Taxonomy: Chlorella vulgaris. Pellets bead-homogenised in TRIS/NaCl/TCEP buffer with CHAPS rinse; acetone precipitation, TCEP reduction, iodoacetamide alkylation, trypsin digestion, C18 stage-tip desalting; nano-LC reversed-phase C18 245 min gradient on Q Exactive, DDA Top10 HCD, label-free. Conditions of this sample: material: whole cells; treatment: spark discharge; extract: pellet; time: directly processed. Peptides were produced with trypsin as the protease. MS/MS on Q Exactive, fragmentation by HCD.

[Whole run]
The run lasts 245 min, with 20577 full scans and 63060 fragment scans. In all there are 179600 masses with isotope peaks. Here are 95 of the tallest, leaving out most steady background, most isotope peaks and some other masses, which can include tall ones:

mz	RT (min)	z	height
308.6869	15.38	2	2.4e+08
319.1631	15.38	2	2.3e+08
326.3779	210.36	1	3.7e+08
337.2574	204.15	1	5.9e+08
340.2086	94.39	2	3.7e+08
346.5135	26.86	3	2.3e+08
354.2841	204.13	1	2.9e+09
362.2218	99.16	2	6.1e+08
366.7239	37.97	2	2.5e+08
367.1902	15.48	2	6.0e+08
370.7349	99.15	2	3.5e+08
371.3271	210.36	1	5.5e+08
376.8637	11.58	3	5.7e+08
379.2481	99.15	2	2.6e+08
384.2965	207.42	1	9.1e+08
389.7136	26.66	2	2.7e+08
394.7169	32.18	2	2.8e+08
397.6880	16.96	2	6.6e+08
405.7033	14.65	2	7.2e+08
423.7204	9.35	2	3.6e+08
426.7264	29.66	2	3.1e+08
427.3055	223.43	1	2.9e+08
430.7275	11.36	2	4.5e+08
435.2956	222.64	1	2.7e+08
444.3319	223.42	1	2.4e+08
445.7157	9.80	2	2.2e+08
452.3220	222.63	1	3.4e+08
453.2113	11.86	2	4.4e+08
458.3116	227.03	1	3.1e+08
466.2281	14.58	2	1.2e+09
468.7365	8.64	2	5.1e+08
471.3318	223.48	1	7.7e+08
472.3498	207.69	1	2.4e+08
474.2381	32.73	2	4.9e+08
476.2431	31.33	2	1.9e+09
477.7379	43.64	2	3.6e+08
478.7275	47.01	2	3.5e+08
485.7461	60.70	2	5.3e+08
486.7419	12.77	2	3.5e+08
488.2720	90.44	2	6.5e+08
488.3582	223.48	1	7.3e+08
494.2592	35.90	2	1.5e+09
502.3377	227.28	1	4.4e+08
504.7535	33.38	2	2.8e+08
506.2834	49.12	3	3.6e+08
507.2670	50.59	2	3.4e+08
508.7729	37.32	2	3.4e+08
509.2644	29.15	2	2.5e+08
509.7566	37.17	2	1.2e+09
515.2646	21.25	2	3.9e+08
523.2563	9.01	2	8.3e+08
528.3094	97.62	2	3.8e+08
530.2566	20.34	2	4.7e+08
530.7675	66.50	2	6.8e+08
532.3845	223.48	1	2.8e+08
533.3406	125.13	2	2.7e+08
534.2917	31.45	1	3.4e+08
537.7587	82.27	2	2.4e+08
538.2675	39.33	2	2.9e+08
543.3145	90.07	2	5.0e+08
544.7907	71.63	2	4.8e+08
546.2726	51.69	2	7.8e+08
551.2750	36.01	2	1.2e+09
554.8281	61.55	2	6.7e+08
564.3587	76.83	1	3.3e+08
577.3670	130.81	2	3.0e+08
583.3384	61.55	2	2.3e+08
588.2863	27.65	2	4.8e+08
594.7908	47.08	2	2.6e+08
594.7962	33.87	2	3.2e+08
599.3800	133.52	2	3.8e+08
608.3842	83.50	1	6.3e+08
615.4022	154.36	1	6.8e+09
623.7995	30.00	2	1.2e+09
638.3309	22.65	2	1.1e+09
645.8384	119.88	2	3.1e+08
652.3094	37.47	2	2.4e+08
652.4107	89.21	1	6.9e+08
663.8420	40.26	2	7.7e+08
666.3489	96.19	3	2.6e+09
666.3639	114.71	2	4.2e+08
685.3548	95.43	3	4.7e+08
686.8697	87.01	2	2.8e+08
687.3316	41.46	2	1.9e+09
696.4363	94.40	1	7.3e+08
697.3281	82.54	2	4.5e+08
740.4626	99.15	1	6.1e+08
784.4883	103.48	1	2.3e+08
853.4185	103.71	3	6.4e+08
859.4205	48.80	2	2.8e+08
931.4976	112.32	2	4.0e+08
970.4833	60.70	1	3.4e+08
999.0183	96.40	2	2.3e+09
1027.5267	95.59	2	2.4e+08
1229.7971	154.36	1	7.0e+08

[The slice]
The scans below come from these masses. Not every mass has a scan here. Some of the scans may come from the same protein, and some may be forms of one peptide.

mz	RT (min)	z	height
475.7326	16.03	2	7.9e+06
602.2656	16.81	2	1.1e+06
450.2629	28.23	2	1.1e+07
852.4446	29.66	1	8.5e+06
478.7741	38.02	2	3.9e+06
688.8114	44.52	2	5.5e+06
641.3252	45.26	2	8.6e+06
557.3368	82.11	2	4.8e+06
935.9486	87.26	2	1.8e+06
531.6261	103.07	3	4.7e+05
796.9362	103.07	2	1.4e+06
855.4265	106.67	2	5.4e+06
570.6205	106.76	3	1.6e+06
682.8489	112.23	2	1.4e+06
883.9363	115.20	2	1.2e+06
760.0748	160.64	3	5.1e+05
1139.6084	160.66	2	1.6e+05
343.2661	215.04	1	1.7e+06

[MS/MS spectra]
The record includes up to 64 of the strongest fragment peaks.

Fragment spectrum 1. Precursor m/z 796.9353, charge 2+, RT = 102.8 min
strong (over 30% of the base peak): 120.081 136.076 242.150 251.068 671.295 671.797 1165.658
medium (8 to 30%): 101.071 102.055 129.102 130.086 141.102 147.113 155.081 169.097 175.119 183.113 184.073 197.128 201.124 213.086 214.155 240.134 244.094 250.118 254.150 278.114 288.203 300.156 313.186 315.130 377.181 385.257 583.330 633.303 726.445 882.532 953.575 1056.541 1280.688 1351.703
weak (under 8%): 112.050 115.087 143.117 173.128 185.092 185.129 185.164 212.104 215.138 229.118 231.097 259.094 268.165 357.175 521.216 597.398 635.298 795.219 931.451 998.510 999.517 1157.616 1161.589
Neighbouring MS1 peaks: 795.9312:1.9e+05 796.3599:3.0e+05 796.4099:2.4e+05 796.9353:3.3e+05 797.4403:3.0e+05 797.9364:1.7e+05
Interpreted peaks:
mz,ion
175.119,y1
288.203,y2
385.257,y3
597.398,y5
726.445,y6
882.532,y8
953.575,y9
1165.658,y11
583.330,y11²⁺
1280.688,y12
1351.703,y13
242.150,b3
313.186,b4
101.071,a2
214.155,a3
244.094,internal DAG
300.156,internal IAD
357.175,internal AGVE
102.055,E immonium
Plausible peptides:
- GAIADPDAGVEVLPLR (confidence 99%)
Protein: Uncharacterized protein (D9Q98_008793, A0A9D4TIS4)

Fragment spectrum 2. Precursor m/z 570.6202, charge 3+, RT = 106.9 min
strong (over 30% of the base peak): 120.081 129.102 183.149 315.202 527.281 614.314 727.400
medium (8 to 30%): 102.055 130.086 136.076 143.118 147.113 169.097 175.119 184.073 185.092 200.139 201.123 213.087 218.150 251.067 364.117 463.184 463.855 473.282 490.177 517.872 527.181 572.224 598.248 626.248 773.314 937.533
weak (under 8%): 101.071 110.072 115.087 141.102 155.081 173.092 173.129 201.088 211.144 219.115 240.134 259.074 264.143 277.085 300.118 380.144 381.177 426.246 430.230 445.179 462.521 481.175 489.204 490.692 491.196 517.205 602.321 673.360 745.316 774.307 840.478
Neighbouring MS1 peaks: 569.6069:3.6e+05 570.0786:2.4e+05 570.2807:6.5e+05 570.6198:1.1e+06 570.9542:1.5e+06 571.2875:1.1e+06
Interpreted peaks:
mz,ion
147.113,y1
218.150,y2
315.202,y3
430.230,y4
527.281,y5
264.143,y5²⁺
614.314,y6
727.400,y7
840.478,y8
937.533,y9
380.144,b3
527.181,b4
626.248,b5
773.314,b6
129.102,y1-H2O
130.086,y1-NH3
200.139,y2-H2O
201.123,y2-NH3
463.184,b4-CH4SO
745.316,a6
141.102,internal PA-CO
169.097,internal PA
183.149,internal PI-CO
185.092,internal SP
211.144,internal PI
213.087,internal PD
259.074,internal EM(ox)-H2O
277.085,internal EM(ox)
300.118,internal SPD
364.117,internal SEM(ox)
381.177,internal PDPA
102.055,E immonium
120.081,F immonium
136.076,Y immonium
Plausible peptides:
- YSEM(ox)VFPILSPDPAK (confidence 99%)
Protein: Cytochrome f (petA, P56316)

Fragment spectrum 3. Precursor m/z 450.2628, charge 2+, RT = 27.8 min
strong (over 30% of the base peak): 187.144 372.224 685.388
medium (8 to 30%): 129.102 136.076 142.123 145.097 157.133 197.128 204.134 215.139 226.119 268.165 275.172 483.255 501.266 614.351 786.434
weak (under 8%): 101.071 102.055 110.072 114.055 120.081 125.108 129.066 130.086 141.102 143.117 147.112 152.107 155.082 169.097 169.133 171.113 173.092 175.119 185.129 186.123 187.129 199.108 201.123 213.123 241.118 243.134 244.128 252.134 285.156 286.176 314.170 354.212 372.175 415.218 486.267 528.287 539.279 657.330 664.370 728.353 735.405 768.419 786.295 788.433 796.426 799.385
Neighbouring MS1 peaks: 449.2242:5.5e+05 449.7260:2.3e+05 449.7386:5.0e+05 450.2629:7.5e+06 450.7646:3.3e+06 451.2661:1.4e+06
Interpreted peaks:
mz,ion
147.112,y1
204.134,y2
275.172,y3
372.224,y4
501.266,y5
614.351,y6
685.388,y7
786.434,y8
215.139,b2
286.176,b3
129.102,y1-H2O
130.086,y1-NH3
186.123,y2-H2O
354.212,y4-H2O
483.255,y5-H2O
768.419,y8-H2O
197.128,b2-H2O
268.165,b3-H2O
735.405,b8-H2O
187.144,a2
101.071,internal AG-CO
129.066,internal AG
141.102,internal PA-CO
145.097,internal TA-CO
155.082,internal TA-H2O
157.133,internal AI-CO
169.097,internal PA
173.092,internal TA
185.129,internal AI
226.119,internal PAG
243.134,internal IE
314.170,internal AIE
415.218,internal TAIE
102.055,E immonium
Plausible peptides:
- ITAIEPAGK (confidence 99%)
Protein: Cytochrome f (petA, P56316)

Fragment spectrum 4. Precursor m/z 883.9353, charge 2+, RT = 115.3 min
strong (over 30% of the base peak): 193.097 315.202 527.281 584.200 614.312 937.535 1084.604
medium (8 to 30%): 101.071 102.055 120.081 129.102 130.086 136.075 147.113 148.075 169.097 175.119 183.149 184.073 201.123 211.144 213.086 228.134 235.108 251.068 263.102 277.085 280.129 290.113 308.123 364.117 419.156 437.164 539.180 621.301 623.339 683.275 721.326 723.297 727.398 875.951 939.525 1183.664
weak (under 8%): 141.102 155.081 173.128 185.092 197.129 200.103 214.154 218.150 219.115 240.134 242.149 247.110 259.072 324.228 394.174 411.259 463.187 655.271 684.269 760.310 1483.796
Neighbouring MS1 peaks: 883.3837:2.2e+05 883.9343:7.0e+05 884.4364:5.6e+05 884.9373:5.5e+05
Relative to scan 2, this peptide measures about 57.02 Da heavier. Shared peaks include that scan's y1, y2, y3, y5, y6, y7 and y9. Shifted by that mass: scan 2's b3 to 437.164, b4 to 584.200, b5 to 683.275.
Interpreted peaks:
mz,ion
147.113,y1
218.150,y2
315.202,y3
527.281,y5
614.312,y6
727.398,y7
937.535,y9
1084.604,y10
1183.664,y11
308.123,b2
437.164,b3
584.200,b4
683.275,b5
129.102,y1-H2O
130.086,y1-NH3
201.123,y2-NH3
290.113,b2-H2O
419.156,b3-H2O
193.097,a1
280.129,a2
655.271,a5
141.102,internal PA-CO
169.097,internal PA
183.149,internal PI-CO
185.092,internal SP
211.144,internal PI
213.086,internal PD
219.115,internal M(ox)V-CO
247.110,internal M(ox)V
259.072,internal EM(ox)-H2O
277.085,internal EM(ox)
324.228,internal PIL
364.117,internal SEM(ox)
411.259,internal PILS
463.187,internal SEM(ox)V
623.339,internal PILSPD
102.055,E immonium
120.081,F immonium
136.075,Y immonium
Plausible peptides:
- (cam)-YSEM(ox)VFPILSPDPAK (confidence 75%)
- something unlisted (confidence 25%)
Protein: Cytochrome f (petA, P56316), if the peptide is right

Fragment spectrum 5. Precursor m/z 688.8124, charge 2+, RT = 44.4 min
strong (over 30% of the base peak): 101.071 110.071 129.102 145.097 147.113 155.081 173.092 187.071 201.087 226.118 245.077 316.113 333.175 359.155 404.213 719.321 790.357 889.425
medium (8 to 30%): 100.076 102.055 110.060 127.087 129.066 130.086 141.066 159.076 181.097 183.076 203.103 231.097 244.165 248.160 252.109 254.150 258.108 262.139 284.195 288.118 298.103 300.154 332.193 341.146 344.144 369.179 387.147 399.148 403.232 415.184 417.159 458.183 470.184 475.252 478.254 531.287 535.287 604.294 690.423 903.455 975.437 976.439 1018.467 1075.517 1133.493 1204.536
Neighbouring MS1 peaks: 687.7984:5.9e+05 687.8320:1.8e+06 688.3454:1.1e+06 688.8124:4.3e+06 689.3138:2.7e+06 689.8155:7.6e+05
Interpreted peaks:
mz,ion
147.113,y1
262.139,y2
333.175,y3
404.213,y4
475.252,y5
604.294,y6
719.321,y7
790.357,y8
889.425,y9
1018.467,y10
1133.493,y11
1204.536,y12
173.092,b2
359.155,b4
129.102,y1-H2O
130.086,y1-NH3
155.081,b2-H2O
226.118,b3-H2O
341.146,b4-H2O
470.184,b5-H2O
145.097,a2
159.076,internal AD-CO
183.076,internal EA-H2O
187.071,internal AD
201.087,internal EA
245.077,internal DE
258.108,internal AAD
288.118,internal TAD
298.103,internal ADE-H2O
300.154,internal EVA
316.113,internal ADE
344.144,internal DEV
387.147,internal ADEA
415.184,internal ADEV
417.159,internal TADE
102.055,E immonium
Plausible peptides:
- ATADEVADEAAADK (confidence 99%)
Protein: Uncharacterized protein (D9Q98_008793, A0A9D4TIS4)

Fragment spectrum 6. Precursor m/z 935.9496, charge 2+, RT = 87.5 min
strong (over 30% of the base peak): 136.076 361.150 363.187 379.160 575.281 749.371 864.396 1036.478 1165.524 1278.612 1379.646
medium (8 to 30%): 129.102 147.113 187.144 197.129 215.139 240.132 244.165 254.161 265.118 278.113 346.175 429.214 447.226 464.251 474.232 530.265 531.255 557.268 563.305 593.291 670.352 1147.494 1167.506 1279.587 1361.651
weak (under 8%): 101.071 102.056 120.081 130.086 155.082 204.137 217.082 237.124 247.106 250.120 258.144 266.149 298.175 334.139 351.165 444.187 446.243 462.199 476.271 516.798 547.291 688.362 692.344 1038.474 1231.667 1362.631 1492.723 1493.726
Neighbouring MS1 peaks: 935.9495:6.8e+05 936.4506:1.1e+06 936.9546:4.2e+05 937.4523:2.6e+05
Interpreted peaks:
mz,ion
147.113,y1
363.187,y3
476.271,y4
563.305,y5
692.344,y6
749.371,y7
864.396,y8
1036.478,y10
1165.524,y11
1278.612,y12
1379.646,y13
1492.723,y14
278.113,b3
379.160,b4
593.291,b6
129.102,y1-H2O
130.086,y1-NH3
258.144,y2-H2O
1147.494,y11-H2O
1361.651,y13-H2O
1362.631,y13-NH3
361.150,b4-H2O
474.232,b5-H2O
575.281,b6-H2O
688.362,b7-H2O
250.120,a3
351.165,a4
187.144,internal TL-CO
197.129,internal TL-H2O
215.139,internal TL
217.082,internal ES
237.124,internal YT-CO
247.106,internal YT-H2O
265.118,internal YT
102.056,E immonium
136.076,Y immonium
1493.726,y14 13C
Plausible peptides:
- GGYTLTIETAN(deam)GESISEK (confidence 99%)
Protein: Cytochrome f (petA, P56316)

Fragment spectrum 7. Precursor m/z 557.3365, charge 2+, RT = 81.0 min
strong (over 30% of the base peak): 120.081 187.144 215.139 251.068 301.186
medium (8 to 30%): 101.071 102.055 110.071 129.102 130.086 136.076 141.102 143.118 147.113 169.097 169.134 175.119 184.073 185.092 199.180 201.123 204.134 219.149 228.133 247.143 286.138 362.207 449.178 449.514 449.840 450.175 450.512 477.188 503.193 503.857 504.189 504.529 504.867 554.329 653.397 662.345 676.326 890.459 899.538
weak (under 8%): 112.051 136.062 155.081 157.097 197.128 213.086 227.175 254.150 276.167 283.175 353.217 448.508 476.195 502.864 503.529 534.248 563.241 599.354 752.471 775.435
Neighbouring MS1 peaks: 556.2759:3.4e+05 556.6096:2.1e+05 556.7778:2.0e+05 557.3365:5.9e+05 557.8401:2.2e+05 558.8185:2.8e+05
Interpreted peaks:
mz,ion
147.113,y1
204.134,y2
301.186,y3
554.329,y6
653.397,y7
752.471,y8
899.538,y9
215.139,b2
362.207,b3
129.102,y1-H2O
130.086,y1-NH3
283.175,y3-H2O
197.128,b2-H2O
599.354,b6-H2O
187.144,a2
254.150,internal VGP
353.217,internal VVGP
120.081,F immonium
Plausible peptides:
- TIFVVGPVPGK (confidence 99%)
Protein: Cytochrome f (petA, P56316)

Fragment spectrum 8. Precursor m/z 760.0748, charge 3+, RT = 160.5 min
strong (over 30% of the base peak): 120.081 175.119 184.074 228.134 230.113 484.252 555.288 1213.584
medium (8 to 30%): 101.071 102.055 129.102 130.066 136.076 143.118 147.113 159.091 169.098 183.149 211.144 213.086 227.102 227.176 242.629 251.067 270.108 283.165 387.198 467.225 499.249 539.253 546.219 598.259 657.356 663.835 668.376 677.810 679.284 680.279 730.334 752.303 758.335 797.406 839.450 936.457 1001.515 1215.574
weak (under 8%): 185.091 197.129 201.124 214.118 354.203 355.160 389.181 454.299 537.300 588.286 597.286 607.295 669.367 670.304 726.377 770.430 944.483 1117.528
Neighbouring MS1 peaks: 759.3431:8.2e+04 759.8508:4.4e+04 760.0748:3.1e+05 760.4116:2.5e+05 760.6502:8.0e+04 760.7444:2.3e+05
Interpreted peaks:
mz,ion
175.119,y1
387.198,y3
484.252,y4
242.629,y4²⁺
555.288,y5
668.376,y6
944.483,y8
1213.584,y11
607.295,y11²⁺
663.835,y12²⁺
499.249,b5
726.377,b8
467.225,y4-NH3
169.098,internal AP
183.149,internal LP-CO
185.091,internal PD-CO
211.144,internal LP
213.086,internal PD
214.118,internal NV
227.176,internal LI
228.134,internal LN
270.108,internal PDG
546.219,internal PDGFE
102.055,E immonium
120.081,F immonium
Plausible peptides:
- GDLNVGAVLILPDGFEIAPPDR (confidence 99%)
Protein: Cytochrome f (petA, P56316)

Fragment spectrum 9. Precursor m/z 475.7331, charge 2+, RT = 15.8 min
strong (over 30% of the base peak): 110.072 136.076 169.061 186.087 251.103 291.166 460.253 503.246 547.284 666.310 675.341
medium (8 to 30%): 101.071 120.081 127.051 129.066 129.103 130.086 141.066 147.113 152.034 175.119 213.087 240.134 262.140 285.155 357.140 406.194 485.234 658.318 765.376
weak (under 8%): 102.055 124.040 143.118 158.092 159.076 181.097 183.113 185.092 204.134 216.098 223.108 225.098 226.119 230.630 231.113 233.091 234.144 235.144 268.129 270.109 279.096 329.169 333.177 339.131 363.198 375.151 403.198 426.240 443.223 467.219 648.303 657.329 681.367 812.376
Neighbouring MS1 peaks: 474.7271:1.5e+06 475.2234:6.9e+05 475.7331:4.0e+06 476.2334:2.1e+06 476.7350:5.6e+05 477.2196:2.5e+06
Interpreted peaks:
mz,ion
147.113,y1
234.144,y2
291.166,y3
406.194,y4
503.246,y5
666.310,y6
765.376,y7
186.087,b2
285.155,b3
129.103,y1-H2O
130.086,y1-NH3
485.234,y5-H2O
648.303,y6-H2O
169.061,b2-NH3
268.129,b3-NH3
158.092,a2
467.219,prec-NH3²⁺
185.092,internal PD-CO
213.087,internal PD
270.109,internal PDG
357.140,internal PDGS
101.071,Q immonium
136.076,Y immonium
Plausible peptides:
- GQVYPDGSK (confidence 99%)
Protein: Cytochrome f (petA, P56316)

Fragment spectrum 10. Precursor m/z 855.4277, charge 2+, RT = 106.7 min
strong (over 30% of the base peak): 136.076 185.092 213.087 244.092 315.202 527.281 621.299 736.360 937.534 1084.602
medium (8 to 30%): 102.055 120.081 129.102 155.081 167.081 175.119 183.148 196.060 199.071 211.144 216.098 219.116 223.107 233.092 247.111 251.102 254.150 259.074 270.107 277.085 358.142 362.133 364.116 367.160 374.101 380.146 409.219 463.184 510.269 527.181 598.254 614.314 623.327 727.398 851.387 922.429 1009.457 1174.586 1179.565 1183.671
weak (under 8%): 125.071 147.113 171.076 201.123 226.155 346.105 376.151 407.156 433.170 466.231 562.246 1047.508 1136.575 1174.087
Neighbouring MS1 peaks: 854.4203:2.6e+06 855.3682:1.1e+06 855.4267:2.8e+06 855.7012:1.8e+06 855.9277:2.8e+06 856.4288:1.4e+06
The same neutral mass as scan 2, in a different charge state and at about the same time. Recurring here: that scan's b3, b4, y1, y3, y5, y6, y7 and y9.
Interpreted peaks:
mz,ion
147.113,y1
315.202,y3
527.281,y5
614.314,y6
727.398,y7
937.534,y9
1084.602,y10
1183.671,y11
251.102,b2
380.146,b3
527.181,b4
129.102,y1-H2O
201.123,y2-NH3
233.092,b2-H2O
362.133,b3-H2O
463.184,b4-CH4SO
562.246,b5-CH4SO
223.107,a2
346.105,internal SEM(ox)-H2O
358.142,internal EM(ox)V-H2O
364.116,internal SEM(ox)
376.151,internal EM(ox)V
102.055,E immonium
120.081,F immonium
136.076,Y immonium
Plausible peptides:
- YSEM(ox)VFPILSPDPAK (confidence 99%)
Protein: Cytochrome f (petA, P56316)

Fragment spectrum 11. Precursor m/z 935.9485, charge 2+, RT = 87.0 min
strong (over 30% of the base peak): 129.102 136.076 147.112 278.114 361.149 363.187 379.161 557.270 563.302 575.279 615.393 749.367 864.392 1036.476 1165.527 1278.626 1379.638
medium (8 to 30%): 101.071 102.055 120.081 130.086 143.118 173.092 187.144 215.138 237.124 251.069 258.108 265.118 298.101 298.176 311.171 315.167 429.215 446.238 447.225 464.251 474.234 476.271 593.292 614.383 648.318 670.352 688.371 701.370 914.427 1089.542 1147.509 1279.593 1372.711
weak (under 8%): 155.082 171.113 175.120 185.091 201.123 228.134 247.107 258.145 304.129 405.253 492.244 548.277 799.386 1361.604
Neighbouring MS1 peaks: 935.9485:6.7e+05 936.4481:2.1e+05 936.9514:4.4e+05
Same precursor as scan 6. Shared peaks include that scan's y1, y3, y4, y5, y7, y8, y10 and y11.
Interpreted peaks:
mz,ion
147.112,y1
363.187,y3
476.271,y4
563.302,y5
749.367,y7
864.392,y8
1036.476,y10
1165.527,y11
278.114,b3
379.161,b4
492.244,b5
593.292,b6
129.102,y1-H2O
130.086,y1-NH3
258.145,y2-H2O
1147.509,y11-H2O
361.149,b4-H2O
474.234,b5-H2O
575.279,b6-H2O
688.371,b7-H2O
464.251,a5
155.082,internal TA-H2O
173.092,internal TA
187.144,internal TL-CO
201.123,internal SI
215.138,internal TL
237.124,internal YT-CO
247.107,internal YT-H2O
265.118,internal YT
102.055,E immonium
136.076,Y immonium
Plausible peptides:
- GGYTLTIETAN(deam)GESISEK (confidence 99%)
Protein: Cytochrome f (petA, P56316)

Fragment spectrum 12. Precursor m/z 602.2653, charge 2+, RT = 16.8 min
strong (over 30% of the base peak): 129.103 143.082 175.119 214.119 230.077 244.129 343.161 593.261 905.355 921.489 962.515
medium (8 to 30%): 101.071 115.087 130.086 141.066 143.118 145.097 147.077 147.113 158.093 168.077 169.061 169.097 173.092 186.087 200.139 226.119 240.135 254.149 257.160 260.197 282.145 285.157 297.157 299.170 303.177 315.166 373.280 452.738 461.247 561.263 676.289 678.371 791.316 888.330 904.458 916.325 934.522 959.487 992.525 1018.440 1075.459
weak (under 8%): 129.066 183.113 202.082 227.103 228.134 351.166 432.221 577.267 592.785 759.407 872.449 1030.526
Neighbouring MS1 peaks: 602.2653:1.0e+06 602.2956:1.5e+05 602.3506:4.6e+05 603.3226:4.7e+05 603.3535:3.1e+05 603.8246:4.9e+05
Interpreted peaks:
mz,ion
175.119,y1
303.177,y2
432.221,y3
561.263,y4
676.289,y5
791.316,y6
905.355,y7
1018.440,y8
1075.459,y9
186.087,b2
299.170,b3
888.330,y7-NH3
168.077,b2-H2O
169.061,b2-NH3
282.145,b3-NH3
101.071,a1
158.093,a2
593.261,prec-H2O²⁺
285.157,internal GIN
343.161,internal IND
Plausible peptides:
- QGINDDEEQR (confidence 99%)
Protein: Uncharacterized protein (D9Q98_008793, A0A9D4TIS4)
Another precursor seems to contribute: TAAAEQQAASVR, 2+, precursor 601.81. Ions: b2 173.092, b3 244.129, b4 315.166, y7 759.407, y9 959.487, y10 1030.526

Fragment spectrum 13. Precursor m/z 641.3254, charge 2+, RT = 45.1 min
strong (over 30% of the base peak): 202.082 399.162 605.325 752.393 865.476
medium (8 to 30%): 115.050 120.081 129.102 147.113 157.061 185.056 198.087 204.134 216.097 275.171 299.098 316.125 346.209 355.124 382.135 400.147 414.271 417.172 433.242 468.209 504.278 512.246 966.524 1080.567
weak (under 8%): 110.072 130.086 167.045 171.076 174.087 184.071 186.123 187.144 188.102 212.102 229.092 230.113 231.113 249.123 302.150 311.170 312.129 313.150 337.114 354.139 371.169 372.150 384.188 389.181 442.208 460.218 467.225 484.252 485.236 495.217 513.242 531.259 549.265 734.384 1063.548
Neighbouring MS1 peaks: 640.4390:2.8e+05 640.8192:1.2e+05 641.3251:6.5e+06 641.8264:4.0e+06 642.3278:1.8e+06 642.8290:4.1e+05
Interpreted peaks:
mz,ion
147.113,y1
204.134,y2
275.171,y3
346.209,y4
433.242,y5
504.278,y6
605.325,y7
752.393,y8
865.476,y9
966.524,y10
1080.567,y11
202.082,b2
316.125,b3
417.172,b4
129.102,y1-H2O
130.086,y1-NH3
186.123,y2-H2O
734.384,y8-H2O
1063.548,y11-NH3
184.071,b2-H2O
185.056,b2-NH3
299.098,b3-NH3
399.162,b4-H2O
400.147,b4-NH3
512.246,b5-H2O
174.087,a2
389.181,a4
188.102,internal NT-CO
198.087,internal NT-H2O
212.102,internal ASA-H2O
216.097,internal NT
229.092,internal NN
230.113,internal ASA
231.113,internal FT-H2O
249.123,internal FT
120.081,F immonium
Plausible peptides:
- SNNTIFTASAAGK (confidence 99%)
Protein: Cytochrome f (petA, P56316)

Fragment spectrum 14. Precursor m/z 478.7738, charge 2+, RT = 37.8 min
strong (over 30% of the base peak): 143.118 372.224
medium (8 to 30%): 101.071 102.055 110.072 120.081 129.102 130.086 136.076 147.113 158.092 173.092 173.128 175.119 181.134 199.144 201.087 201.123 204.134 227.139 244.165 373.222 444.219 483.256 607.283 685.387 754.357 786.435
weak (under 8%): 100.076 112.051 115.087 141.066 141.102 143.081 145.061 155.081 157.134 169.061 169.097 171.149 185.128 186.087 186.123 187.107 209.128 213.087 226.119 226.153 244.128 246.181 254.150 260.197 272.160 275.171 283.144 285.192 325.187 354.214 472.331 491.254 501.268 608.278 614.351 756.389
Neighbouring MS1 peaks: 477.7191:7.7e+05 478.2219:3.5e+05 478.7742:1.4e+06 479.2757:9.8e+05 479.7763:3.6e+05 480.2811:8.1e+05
Against scan 3, this peptide measures about 57.02 Da heavier. Shared peaks include that scan's y1, y2, y3, y4, y5, y6, y7 and y8. Shifted by that mass: that scan's b2 to 272.160.
Interpreted peaks:
mz,ion
147.113,y1
204.134,y2
275.171,y3
372.224,y4
501.268,y5
614.351,y6
685.387,y7
786.435,y8
272.160,b2
129.102,y1-H2O
130.086,y1-NH3
186.123,y2-H2O
187.107,y2-NH3
354.214,y4-H2O
483.256,y5-H2O
254.150,b2-H2O
325.187,b3-H2O
143.118,a1
244.165,a2
141.102,internal PA-CO
155.081,internal TA-H2O
157.134,internal AI-CO
169.097,internal PA
173.092,internal TA
185.128,internal AI
226.119,internal PAG
102.055,E immonium
Plausible peptides:
- (cam)-ITAIEPAGK (confidence 90%)
Protein: Cytochrome f (petA, P56316)

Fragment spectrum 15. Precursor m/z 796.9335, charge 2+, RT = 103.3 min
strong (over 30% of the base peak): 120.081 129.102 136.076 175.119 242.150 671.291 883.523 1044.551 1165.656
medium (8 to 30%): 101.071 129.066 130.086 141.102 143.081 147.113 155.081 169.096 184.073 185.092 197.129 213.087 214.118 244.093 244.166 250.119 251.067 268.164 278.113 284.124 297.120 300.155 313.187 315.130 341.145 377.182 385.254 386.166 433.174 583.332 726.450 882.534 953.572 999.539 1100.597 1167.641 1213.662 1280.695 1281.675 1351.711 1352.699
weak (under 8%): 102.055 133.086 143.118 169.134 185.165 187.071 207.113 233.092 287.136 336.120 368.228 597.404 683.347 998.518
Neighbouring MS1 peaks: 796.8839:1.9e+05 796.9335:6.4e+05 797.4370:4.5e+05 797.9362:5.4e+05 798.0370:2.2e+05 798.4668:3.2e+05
Same precursor as scan 1. The peaks in common include that scan's y5, y6, y8, y9, y11, y11²⁺, y12 and y13.
Interpreted peaks:
mz,ion
175.119,y1
385.254,y3
597.404,y5
726.450,y6
882.534,y8
953.572,y9
1165.656,y11
583.332,y11²⁺
1280.695,y12
1351.711,y13
129.066,b2
242.150,b3
313.187,b4
368.228,y3-NH3
101.071,a2
244.093,internal DAG
284.124,internal ADP
300.155,internal IAD
341.145,internal PDAG
102.055,E immonium
Plausible peptides:
- GAIADPDAGVEVLPLR (confidence 99%)
Protein: Uncharacterized protein (D9Q98_008793, A0A9D4TIS4)

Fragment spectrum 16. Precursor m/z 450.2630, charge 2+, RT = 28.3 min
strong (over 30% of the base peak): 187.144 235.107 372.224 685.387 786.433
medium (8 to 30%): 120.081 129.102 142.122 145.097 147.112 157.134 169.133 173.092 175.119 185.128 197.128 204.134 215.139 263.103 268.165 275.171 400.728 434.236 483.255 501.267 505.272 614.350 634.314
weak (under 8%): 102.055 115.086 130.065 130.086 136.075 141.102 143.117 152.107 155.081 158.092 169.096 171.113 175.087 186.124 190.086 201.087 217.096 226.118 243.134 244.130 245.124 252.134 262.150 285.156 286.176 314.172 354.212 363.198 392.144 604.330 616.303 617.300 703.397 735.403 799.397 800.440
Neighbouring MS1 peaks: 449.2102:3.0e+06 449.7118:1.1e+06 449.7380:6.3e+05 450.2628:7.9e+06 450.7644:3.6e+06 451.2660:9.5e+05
The same precursor as scan 3. Recurring here: that scan's y1, y2, y3, y4, y5, y6, y7 and y8.
Interpreted peaks:
mz,ion
147.112,y1
204.134,y2
275.171,y3
372.224,y4
501.267,y5
614.350,y6
685.387,y7
786.433,y8
215.139,b2
286.176,b3
129.102,y1-H2O
130.086,y1-NH3
186.124,y2-H2O
354.212,y4-H2O
483.255,y5-H2O
197.128,b2-H2O
268.165,b3-H2O
735.403,b8-H2O
187.144,a2
141.102,internal PA-CO
145.097,internal TA-CO
155.081,internal TA-H2O
157.134,internal AI-CO
169.096,internal PA
173.092,internal TA
185.128,internal AI
226.118,internal PAG
243.134,internal IE
314.172,internal AIE
102.055,E immonium
Plausible peptides:
- ITAIEPAGK (confidence 99%)
Protein: Cytochrome f (petA, P56316)
Another precursor seems to contribute: DFEAATSR, 2+, precursor 448.71. Ions: y1 175.119, y2 262.150, b2 263.103, y3 363.198, b3 392.144, y4 434.236, y5 505.272, y6 634.314

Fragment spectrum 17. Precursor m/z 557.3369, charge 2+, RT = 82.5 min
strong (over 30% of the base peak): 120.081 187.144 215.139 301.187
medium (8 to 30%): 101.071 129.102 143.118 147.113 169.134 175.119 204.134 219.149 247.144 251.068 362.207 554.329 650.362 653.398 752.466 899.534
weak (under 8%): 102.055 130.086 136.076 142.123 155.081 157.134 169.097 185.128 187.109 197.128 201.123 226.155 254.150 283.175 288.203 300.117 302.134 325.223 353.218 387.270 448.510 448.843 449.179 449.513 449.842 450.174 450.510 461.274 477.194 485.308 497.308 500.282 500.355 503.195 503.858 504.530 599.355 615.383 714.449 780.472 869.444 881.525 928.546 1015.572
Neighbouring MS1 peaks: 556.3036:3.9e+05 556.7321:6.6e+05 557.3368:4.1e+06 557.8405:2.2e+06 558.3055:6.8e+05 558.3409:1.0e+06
Same precursor as scan 7, but 2 min later. The peaks in common include scan 7's b3, y1, y2, y3, y6, y7, y8 and y9.
Interpreted peaks:
mz,ion
147.113,y1
204.134,y2
301.187,y3
497.308,y5
554.329,y6
653.398,y7
752.466,y8
899.534,y9
215.139,b2
362.207,b3
461.274,b4
129.102,y1-H2O
130.086,y1-NH3
187.109,y2-NH3
283.175,y3-H2O
197.128,b2-H2O
599.355,b6-H2O
187.144,a2
155.081,internal GP
219.149,internal FV-CO
247.144,internal FV
254.150,internal VGP
353.218,internal VVGP
120.081,F immonium
Plausible peptides:
- TIFVVGPVPGK (confidence 99%)
Protein: Cytochrome f (petA, P56316)

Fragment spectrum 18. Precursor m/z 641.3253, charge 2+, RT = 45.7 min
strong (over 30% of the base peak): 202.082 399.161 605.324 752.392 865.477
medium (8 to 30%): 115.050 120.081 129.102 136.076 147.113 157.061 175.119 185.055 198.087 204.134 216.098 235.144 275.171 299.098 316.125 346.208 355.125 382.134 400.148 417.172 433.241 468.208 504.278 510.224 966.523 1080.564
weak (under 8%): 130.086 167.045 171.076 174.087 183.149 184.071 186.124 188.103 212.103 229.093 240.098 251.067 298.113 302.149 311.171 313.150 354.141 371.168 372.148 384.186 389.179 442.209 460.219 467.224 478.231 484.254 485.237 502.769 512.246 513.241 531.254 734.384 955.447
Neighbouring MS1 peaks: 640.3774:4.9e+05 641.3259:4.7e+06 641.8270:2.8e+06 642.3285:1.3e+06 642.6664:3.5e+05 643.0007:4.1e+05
The same precursor as scan 13. Shared peaks include that scan's y4, y5, y6, y7, y8, y9, y10 and y11.
Interpreted peaks:
mz,ion
147.113,y1
204.134,y2
275.171,y3
346.208,y4
433.241,y5
504.278,y6
605.324,y7
752.392,y8
865.477,y9
966.523,y10
1080.564,y11
202.082,b2
316.125,b3
417.172,b4
129.102,y1-H2O
130.086,y1-NH3
186.124,y2-H2O
734.384,y8-H2O
184.071,b2-H2O
185.055,b2-NH3
298.113,b3-H2O
299.098,b3-NH3
399.161,b4-H2O
400.148,b4-NH3
512.246,b5-H2O
174.087,a2
389.179,a4
188.103,internal NT-CO
198.087,internal NT-H2O
216.098,internal NT
229.093,internal NN
120.081,F immonium
Plausible peptides:
- SNNTIFTASAAGK (confidence 99%)
Protein: Cytochrome f (petA, P56316)

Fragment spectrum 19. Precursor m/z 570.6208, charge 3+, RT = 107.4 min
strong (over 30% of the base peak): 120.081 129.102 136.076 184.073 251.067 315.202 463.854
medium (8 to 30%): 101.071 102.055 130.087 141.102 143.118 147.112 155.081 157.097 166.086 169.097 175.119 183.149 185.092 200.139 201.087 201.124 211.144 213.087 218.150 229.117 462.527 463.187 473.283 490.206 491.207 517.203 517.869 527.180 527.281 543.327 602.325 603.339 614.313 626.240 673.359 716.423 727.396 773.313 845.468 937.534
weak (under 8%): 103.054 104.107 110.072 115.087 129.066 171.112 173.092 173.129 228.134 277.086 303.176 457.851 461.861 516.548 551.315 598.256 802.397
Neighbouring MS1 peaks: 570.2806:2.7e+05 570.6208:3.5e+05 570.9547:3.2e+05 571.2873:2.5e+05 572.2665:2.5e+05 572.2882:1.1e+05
The same neutral mass as scan 10, at another charge. The peaks in common include that scan's b4, y1, y3, y5, y6, y7 and y9.
Interpreted peaks:
mz,ion
147.112,y1
218.150,y2
315.202,y3
527.281,y5
614.313,y6
727.396,y7
937.534,y9
527.180,b4
773.313,b6
129.102,y1-H2O
130.087,y1-NH3
200.139,y2-H2O
201.124,y2-NH3
463.187,internal SEM(ox)V
102.055,E immonium
120.081,F immonium
136.076,Y immonium
Plausible peptides:
- YSEM(ox)VFPILSPDPAK (confidence 99%)
Protein: Cytochrome f (petA, P56316)

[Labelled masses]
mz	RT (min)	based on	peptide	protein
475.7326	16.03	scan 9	GQVYPDGSK	petA
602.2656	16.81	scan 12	QGINDDEEQR	Uncharacterized protein (A0A9D4TIS4)
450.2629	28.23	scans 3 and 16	ITAIEPAGK	petA
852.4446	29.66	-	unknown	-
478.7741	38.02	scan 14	(cam)-ITAIEPAGK	petA
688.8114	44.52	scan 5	ATADEVADEAAADK	Uncharacterized protein (A0A9D4TIS4)
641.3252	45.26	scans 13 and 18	SNNTIFTASAAGK	petA
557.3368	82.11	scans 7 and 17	TIFVVGPVPGK	petA
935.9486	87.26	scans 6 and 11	GGYTLTIETAN(deam)GESISEK	petA
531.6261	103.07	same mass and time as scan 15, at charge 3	GAIADPDAGVEVLPLR	Uncharacterized protein (A0A9D4TIS4)
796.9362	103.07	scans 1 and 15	GAIADPDAGVEVLPLR	Uncharacterized protein (A0A9D4TIS4)
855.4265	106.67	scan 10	YSEM(ox)VFPILSPDPAK	petA
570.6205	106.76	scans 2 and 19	YSEM(ox)VFPILSPDPAK	petA
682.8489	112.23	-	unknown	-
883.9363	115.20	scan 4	(cam)-YSEM(ox)VFPILSPDPAK (uncertain)	petA, if the peptide is right
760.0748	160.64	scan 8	GDLNVGAVLILPDGFEIAPPDR	petA
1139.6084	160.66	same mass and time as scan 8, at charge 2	GDLNVGAVLILPDGFEIAPPDR	petA
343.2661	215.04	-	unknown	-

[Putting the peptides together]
- Scans 1, 5, 12 and 15: 3 peptides of Uncharacterized protein (D9Q98_008793, A0A9D4TIS4). These scans cover residues 16-25, 87-102 and 255-268 of its 344 residues.
- Scans 2, 3, 6, 7, 8, 9, 10, 11, 13, 14, 16, 17, 18 and 19: 7 peptides of Cytochrome f (petA, P56316). These scans cover residues 97-118, 141-151, 153-167, 187-217 and 219-236 of its 315 residues. Scan 4 may belong here too.